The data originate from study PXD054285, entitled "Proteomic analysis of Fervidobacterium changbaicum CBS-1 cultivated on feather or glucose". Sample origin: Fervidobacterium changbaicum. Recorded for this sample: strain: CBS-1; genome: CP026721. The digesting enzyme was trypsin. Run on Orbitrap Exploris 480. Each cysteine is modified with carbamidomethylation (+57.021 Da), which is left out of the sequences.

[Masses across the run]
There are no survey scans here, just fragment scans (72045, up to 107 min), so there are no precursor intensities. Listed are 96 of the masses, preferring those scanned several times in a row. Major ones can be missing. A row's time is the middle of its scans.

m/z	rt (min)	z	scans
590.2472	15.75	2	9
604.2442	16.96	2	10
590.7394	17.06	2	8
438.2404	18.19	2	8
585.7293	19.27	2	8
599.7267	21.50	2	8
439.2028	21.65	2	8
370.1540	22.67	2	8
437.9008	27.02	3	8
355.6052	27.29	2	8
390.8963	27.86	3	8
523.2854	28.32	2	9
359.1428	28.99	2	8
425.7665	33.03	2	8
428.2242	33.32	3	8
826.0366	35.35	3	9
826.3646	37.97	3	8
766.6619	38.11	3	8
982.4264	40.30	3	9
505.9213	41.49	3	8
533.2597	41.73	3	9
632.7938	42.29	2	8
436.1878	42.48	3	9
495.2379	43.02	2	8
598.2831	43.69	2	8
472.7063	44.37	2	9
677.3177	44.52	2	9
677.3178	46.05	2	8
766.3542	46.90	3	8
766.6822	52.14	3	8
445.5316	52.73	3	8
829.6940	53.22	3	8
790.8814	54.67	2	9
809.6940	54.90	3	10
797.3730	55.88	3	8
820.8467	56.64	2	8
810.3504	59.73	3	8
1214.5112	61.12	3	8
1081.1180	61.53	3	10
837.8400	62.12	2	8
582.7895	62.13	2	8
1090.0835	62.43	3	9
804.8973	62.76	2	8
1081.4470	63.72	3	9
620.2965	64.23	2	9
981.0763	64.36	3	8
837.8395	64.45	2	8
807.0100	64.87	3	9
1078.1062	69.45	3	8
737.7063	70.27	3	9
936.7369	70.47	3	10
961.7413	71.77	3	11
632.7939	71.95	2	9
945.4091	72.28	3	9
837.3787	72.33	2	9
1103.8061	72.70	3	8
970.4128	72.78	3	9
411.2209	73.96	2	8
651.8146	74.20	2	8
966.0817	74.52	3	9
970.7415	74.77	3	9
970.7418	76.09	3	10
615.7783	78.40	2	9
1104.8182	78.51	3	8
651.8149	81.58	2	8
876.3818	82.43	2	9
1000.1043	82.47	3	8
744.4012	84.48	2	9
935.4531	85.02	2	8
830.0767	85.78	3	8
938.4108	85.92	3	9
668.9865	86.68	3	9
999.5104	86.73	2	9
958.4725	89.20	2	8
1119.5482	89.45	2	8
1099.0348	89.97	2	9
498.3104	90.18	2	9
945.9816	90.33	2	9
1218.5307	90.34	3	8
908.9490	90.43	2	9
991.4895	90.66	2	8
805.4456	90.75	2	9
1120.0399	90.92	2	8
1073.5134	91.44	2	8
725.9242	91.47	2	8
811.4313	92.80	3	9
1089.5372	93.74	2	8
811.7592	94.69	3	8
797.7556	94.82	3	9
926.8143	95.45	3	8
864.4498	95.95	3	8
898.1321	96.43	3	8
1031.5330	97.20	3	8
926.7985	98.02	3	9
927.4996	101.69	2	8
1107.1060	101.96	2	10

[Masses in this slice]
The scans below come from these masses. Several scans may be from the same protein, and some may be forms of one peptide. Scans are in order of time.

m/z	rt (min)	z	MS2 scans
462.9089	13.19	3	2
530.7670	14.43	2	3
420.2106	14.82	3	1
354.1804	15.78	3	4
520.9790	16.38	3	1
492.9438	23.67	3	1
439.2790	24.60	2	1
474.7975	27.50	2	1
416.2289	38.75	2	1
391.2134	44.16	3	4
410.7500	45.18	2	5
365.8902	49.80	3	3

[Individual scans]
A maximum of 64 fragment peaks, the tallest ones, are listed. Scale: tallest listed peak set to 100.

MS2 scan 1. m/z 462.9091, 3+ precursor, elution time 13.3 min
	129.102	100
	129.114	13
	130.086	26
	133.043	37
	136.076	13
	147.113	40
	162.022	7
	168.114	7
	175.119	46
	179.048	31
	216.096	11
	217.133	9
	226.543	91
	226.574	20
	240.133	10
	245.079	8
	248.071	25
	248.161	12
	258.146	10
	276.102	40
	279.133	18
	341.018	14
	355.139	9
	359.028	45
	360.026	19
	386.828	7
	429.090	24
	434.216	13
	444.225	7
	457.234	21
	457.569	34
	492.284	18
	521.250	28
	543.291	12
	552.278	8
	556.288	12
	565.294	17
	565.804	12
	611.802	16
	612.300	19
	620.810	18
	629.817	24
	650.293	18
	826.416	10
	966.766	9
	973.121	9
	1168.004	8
Peak annotations:
  129.102 y1-18
  129.114 imm R
  130.086 y1-17
  147.113 y1
  240.133 b2-18
  248.161 y2
  258.146 b2
  457.234 parent-17^3
  457.569 parent-17^3 isotope
  492.284 y4
  556.288 y10-18^2
  565.294 y10^2
  611.802 b11-18^2
  612.300 b11-17^2
  620.810 b11^2
  629.817 y11^2
Call: KEEGGRHTPFTK (90%)
Protein: Elongation factor Tu (tuf, A0ABX5QRM1)

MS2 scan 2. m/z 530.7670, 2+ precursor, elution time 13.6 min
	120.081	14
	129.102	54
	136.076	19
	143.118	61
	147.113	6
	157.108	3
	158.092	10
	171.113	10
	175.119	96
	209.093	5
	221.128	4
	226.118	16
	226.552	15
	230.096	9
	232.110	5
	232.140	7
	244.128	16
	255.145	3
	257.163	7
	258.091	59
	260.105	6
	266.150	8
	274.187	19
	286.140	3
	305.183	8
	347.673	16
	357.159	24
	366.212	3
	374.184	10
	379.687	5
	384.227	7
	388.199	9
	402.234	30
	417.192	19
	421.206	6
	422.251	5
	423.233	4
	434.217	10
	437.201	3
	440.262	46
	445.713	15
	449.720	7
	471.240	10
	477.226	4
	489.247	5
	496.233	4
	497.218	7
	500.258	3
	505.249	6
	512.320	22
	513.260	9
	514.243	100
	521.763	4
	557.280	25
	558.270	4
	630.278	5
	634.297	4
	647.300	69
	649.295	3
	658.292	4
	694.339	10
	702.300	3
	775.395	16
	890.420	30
Peak annotations:
  143.118 a2
  157.108 y1-18
  158.092 y1-17
  171.113 b2
  175.119 y1
  286.140 b3
  379.687 y6-17^2
  388.199 y6^2
  437.201 y7-17^2
  445.713 y7^2
  521.763 parent-18^2
  630.278 y5-17
  647.300 y5
  775.395 y6
  890.420 y7
Call: GIDKDEVER (98%)
Protein: Elongation factor Tu (tuf, A0ABX5QRM1)

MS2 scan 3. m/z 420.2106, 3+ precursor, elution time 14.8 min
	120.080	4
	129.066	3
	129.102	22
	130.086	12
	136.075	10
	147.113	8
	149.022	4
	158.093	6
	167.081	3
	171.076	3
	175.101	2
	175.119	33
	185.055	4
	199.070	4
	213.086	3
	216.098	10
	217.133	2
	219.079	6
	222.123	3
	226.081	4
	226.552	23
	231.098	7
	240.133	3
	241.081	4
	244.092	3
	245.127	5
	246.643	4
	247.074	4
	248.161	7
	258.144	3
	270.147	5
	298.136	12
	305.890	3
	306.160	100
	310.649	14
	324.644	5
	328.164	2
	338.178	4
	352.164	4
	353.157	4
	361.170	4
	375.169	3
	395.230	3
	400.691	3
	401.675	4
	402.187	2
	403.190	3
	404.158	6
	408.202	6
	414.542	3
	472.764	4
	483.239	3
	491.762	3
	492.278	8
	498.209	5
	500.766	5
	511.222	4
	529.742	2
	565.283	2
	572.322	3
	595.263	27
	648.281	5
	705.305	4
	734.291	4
Relative to scan 1, the neutral mass is about 128.10 Da lighter. The peaks in common include scan 1's y1, y2, y4 and y10^2.
Peak annotations:
  120.080 imm F
  129.102 y1-18
  130.086 y1-17
  147.113 y1
  231.098 a2
  241.081 b2-18
  246.643 y4^2
  248.161 y2
  324.644 b6-18^2
  375.169 b7-18^2
  395.230 y3
  414.542 parent-17^3
  491.762 y9-18^2
  492.278 y4
  500.766 y9^2
  511.222 b5-18
  565.283 y10^2
  648.281 b6-18
Call: EEGGRHTPFTK (95%)
Protein: Elongation factor Tu (tuf, A0ABX5QRM1)

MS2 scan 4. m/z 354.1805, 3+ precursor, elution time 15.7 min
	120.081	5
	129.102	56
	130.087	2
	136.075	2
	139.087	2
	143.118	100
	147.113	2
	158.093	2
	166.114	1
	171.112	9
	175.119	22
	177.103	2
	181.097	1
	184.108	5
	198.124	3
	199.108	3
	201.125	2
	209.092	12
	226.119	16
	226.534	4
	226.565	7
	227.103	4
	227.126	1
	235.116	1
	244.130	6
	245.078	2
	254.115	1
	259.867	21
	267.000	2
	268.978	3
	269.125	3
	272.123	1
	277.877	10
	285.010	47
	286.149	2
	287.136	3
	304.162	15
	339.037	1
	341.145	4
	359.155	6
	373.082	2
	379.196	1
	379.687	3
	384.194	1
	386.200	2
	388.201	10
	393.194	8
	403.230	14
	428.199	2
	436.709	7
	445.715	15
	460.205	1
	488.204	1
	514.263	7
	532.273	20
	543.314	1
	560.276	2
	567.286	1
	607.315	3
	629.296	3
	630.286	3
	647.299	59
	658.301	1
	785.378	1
Same neutral mass as scan 2, at another charge, but 2 min later. Shared peaks include that scan's b2, y1, y5, y6^2 and y7^2.
Peak annotations:
  143.118 a2
  158.093 y1-17
  171.112 b2
  175.119 y1
  199.108 b4-17^2
  244.130 internal-DK
  245.078 internal-DE
  286.149 y2-18
  287.136 y2-17
  304.162 y2
  359.155 internal-DKD
  379.687 y6-17^2
  386.200 y3-17
  388.201 y6^2
  403.230 y3
  436.709 y7-18^2
  445.715 y7^2
  514.263 y4-18
  532.273 y4
  647.299 y5
  658.301 b6
Call: GIDKDEVER (99%)
Protein: Elongation factor Tu (tuf, A0ABX5QRM1)

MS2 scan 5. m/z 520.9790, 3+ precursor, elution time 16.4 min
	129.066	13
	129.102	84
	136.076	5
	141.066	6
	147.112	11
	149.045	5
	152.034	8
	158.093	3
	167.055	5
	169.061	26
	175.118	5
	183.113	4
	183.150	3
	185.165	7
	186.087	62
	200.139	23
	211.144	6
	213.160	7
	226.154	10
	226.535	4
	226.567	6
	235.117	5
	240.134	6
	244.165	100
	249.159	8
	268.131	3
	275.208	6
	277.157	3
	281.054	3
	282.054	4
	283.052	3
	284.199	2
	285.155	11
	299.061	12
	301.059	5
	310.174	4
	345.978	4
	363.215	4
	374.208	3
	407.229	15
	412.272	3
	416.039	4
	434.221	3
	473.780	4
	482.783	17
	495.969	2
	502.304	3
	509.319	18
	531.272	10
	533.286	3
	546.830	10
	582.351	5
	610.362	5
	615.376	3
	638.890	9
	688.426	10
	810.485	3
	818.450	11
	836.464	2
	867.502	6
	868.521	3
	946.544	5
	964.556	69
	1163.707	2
Peak annotations:
  129.102 y1-18
  147.112 y1
  158.093 a2
  169.061 b2-17
  185.165 internal-VL-28
  186.087 b2
  200.139 internal-AK
  213.160 internal-VL
  226.154 internal-KP
  235.117 internal-PH
  268.131 b3-17
  275.208 y2
  284.199 internal-VLA
  285.155 b3
  363.215 internal-PHK
  412.272 y3
  473.780 y9-18^2
  482.783 y9^2
  509.319 y4
  546.830 y10^2
  582.351 y11^2
  610.362 y5
  638.890 y12^2
  688.426 y13^2
  810.485 y7
  867.502 y8
  946.544 y9-18
  964.556 y9
Call: GQVLAKPGSITPHKK (99%)
Protein: Elongation factor Tu (tuf, A0ABX5QRM1)

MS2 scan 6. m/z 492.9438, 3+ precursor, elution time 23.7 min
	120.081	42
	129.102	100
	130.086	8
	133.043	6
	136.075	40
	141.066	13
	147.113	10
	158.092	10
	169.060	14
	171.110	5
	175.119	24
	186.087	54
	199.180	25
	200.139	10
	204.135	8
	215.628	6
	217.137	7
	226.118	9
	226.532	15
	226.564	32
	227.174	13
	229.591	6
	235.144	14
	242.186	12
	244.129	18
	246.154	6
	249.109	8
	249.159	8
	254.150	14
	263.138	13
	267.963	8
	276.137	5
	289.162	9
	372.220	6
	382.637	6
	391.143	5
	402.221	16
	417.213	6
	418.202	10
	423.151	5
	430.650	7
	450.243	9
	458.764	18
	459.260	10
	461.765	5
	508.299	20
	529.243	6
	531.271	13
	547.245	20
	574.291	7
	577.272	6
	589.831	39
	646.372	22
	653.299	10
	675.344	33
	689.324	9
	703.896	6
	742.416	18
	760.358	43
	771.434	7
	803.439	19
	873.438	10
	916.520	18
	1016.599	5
Peak annotations:
  136.075 imm Y
  158.092 a2
  169.060 b2-17
  175.119 y1
  186.087 b2
  289.162 y3
  402.221 y7^2
  418.202 y4
  458.764 y8^2
  508.299 y9^2
  547.245 y5
  589.831 y10^2
  646.372 y11^2
  675.344 y6
  803.439 y7
  916.520 y8
Call: ANIYVLKKEEGGR (99%)
Protein: Elongation factor Tu (tuf, A0ABX5QRM1)

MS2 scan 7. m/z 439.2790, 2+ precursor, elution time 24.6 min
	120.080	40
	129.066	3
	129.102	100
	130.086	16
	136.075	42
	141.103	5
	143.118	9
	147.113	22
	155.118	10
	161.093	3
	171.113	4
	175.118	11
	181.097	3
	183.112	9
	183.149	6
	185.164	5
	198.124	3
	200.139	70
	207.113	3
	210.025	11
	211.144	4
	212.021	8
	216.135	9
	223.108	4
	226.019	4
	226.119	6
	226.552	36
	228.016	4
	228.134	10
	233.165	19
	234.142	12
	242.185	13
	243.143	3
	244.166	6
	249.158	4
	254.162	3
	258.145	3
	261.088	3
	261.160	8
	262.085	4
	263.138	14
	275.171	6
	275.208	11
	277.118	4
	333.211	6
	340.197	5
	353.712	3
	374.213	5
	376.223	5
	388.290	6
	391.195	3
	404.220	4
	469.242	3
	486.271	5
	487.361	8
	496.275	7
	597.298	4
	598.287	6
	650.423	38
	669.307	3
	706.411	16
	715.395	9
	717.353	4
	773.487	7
Peak annotations:
  129.102 y1-18
  130.086 y1-17
  136.075 imm Y
  147.113 y1
  200.139 a2
  228.134 b2
  275.208 y2
  376.223 internal-IYV
  388.290 y3
  391.195 b3
  487.361 y4
  650.423 y5
Call: NIYVLKK (95%)
Protein: Elongation factor Tu (tuf, A0ABX5QRM1)

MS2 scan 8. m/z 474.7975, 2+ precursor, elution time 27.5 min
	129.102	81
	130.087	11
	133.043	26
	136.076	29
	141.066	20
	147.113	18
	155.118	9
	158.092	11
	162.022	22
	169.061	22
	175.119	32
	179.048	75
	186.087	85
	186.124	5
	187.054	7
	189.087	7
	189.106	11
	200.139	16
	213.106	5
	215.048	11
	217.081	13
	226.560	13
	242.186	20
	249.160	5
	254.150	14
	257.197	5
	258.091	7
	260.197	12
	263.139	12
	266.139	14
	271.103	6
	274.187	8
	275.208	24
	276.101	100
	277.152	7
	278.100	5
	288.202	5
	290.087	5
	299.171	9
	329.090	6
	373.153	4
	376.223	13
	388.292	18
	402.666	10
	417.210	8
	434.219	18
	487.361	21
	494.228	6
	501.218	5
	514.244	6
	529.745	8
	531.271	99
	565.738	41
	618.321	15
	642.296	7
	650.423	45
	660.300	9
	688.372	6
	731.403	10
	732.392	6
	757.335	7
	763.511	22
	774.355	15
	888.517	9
Against scan 7, the neutral mass is about 71.04 Da heavier. Recurring here: that scan's y1, y2, y3, y4 and y5. Moved by the same mass: that scan's b2 to 299.171 (b3 here).
Peak annotations:
  129.102 y1-18
  130.087 y1-17
  136.076 imm Y
  147.113 y1
  158.092 a2
  169.061 b2-17
  186.087 b2
  257.197 y2-18
  275.208 y2
  299.171 b3
  376.223 internal-IYV
  388.292 y3
  487.361 y4
  650.423 y5
  763.511 y6
Call: ANIYVLKK (99%)
Protein: Elongation factor Tu (tuf, A0ABX5QRM1)

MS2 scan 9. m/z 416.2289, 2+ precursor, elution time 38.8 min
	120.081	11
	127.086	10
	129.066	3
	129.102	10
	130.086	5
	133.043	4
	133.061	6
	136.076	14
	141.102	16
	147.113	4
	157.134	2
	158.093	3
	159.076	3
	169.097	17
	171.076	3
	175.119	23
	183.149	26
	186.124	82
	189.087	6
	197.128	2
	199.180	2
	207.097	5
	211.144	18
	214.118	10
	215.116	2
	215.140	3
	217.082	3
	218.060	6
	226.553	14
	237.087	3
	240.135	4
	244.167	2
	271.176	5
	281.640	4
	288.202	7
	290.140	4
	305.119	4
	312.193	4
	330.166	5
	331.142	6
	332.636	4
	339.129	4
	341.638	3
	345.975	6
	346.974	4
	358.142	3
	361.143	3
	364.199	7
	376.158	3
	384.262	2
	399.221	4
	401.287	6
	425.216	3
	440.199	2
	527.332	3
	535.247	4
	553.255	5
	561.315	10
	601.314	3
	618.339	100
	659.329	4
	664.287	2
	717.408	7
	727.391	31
Peak annotations:
  133.043 imm C(cam)
  158.093 y1-17
  175.119 y1
  186.124 a2
  214.118 b2
  218.060 internal-GC
  271.176 y2-17
  288.202 y2
  331.142 internal-GCL
  384.262 y3-17
  401.287 y3
  561.315 y4
  601.314 y5-17
  618.339 y5
  717.408 y6
Call: NVGCLLR (99%)
Protein: Elongation factor Tu (tuf, A0ABX5QRM1)

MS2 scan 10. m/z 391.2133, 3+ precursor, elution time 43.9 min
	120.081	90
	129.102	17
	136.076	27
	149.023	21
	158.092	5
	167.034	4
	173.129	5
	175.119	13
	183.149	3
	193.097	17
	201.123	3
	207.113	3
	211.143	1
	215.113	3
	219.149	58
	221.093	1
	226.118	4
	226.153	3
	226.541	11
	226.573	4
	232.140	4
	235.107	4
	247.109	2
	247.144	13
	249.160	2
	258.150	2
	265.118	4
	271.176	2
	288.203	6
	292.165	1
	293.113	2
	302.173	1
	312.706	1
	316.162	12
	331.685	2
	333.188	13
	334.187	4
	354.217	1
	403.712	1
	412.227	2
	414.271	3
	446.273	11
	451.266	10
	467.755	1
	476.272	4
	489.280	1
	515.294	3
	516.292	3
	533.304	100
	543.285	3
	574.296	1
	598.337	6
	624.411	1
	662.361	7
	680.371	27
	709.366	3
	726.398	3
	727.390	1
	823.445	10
Peak annotations:
  120.081 imm F
  136.076 imm Y
  158.092 y1-17
  175.119 y1
  193.097 a2
  215.113 b4-17^2
  221.093 b2
  271.176 y2-17
  288.203 y2
  403.712 y6-17^2
  412.227 y6^2
  451.266 y3
  467.755 y7-17^2
  476.272 y7^2
  574.296 b5
  598.337 y4
  709.366 y5-17
  726.398 y5
  823.445 y6
Call: GYKPQFYIR (99%)
Protein: Elongation factor Tu (tuf, A0ABX5QRM1)

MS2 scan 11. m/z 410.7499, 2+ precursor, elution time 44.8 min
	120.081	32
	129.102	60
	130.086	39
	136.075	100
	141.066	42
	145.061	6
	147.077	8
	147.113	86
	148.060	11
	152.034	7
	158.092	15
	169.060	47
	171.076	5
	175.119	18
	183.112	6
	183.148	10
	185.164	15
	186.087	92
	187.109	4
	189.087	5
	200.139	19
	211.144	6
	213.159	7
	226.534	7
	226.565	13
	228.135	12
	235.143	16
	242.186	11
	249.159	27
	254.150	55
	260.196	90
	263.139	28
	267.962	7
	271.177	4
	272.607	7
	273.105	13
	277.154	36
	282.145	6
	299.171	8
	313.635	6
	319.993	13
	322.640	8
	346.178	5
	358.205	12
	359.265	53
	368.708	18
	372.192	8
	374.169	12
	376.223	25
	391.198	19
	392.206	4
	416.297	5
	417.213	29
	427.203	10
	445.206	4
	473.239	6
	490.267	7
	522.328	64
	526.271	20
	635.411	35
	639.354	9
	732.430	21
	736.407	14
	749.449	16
Relative to scan 8, this peptide measures about 128.10 Da lighter. Shared peaks include that scan's b2, b3 and y1. Shifted by that mass: scan 8's y3 to 260.196 (y2 here), y4 to 359.265 (y3 here), y5 to 522.328 (y4 here), y6 to 635.411 (y5 here).
Peak annotations:
  129.102 y1-18
  130.086 y1-17
  136.075 imm Y
  147.113 y1
  158.092 a2
  169.060 b2-17
  185.164 internal-VL-28
  186.087 b2
  200.139 internal-NI-28
  213.159 internal-VL
  228.135 internal-NI
  235.143 internal-YV-28
  242.186 y2-18
  260.196 y2
  263.139 internal-YV
  271.177 a3
  282.145 b3-17
  299.171 b3
  359.265 y3
  376.223 internal-IYV
  391.198 internal-NIY
  445.206 b4-17
  490.267 internal-NIYV
  522.328 y4
  635.411 y5
  732.430 y6-17
  749.449 y6
Call: ANIYVLK (99%)
Protein: Elongation factor Tu (tuf, A0ABX5QRM1)
Probably mixed in: YITDPLVHDR [z=3] - y1 175.119, b2 277.154, y3 427.203, y4 526.271, y5 639.354, y6 736.407

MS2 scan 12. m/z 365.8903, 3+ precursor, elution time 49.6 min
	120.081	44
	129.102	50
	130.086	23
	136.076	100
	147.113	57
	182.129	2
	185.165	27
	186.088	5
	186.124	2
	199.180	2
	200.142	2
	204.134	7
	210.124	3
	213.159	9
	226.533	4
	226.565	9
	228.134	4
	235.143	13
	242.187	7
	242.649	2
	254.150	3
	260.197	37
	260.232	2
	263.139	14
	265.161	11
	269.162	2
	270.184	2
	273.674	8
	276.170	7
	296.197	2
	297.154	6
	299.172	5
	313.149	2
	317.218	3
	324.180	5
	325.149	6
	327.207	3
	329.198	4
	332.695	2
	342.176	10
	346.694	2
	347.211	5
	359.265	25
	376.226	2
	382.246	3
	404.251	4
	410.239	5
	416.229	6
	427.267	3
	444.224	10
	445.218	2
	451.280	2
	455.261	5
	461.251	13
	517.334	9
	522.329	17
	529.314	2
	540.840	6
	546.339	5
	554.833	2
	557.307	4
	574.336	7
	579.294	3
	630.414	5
Against scan 11, this peptide measures about 275.16 Da heavier. Recurring here: that scan's y1, y2, y3 and y4. Moved by the same mass: that scan's b2 to 461.251 (b4 here), b3 to 574.336 (b5 here).
Peak annotations:
  120.081 imm F
  129.102 y1-18
  130.086 y1-17
  136.076 imm Y
  147.113 y1
  185.165 internal-VL-28
  186.088 internal-AN
  213.159 internal-VL
  228.134 internal-NI
  235.143 internal-YV-28
  242.187 y2-18
  260.197 y2
  263.139 internal-YV
  276.170 b2
  299.172 internal-ANI
  329.198 b3-18
  347.211 b3
  359.265 y3
  376.226 internal-IYV
  427.267 internal-KANI
  444.224 b4-17
  461.251 b4
  522.329 y4
  546.339 a5
  557.307 b5-17
  574.336 b5
Call: FKANIYVLK (99%)
Protein: Elongation factor Tu (tuf, A0ABX5QRM1)

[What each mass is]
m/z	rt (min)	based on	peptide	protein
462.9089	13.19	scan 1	KEEGGRHTPFTK	tuf
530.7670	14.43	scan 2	GIDKDEVER	tuf
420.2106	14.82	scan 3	EEGGRHTPFTK	tuf
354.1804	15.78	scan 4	GIDKDEVER	tuf
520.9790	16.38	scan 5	GQVLAKPGSITPHKK	tuf
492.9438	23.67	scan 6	ANIYVLKKEEGGR	tuf
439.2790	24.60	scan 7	NIYVLKK	tuf
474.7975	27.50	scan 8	ANIYVLKK	tuf
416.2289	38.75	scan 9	NVGCLLR	tuf
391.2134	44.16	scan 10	GYKPQFYIR	tuf
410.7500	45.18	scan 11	ANIYVLK	tuf
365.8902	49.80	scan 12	FKANIYVLK	tuf

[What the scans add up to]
- Scans 1, 2, 3, 4, 5, 6, 7, 8, 9, 10, 11 and 12: 11 peptides of Elongation factor Tu (tuf, A0ABX5QRM1). These scans cover residues 279-339 of its 400 residues.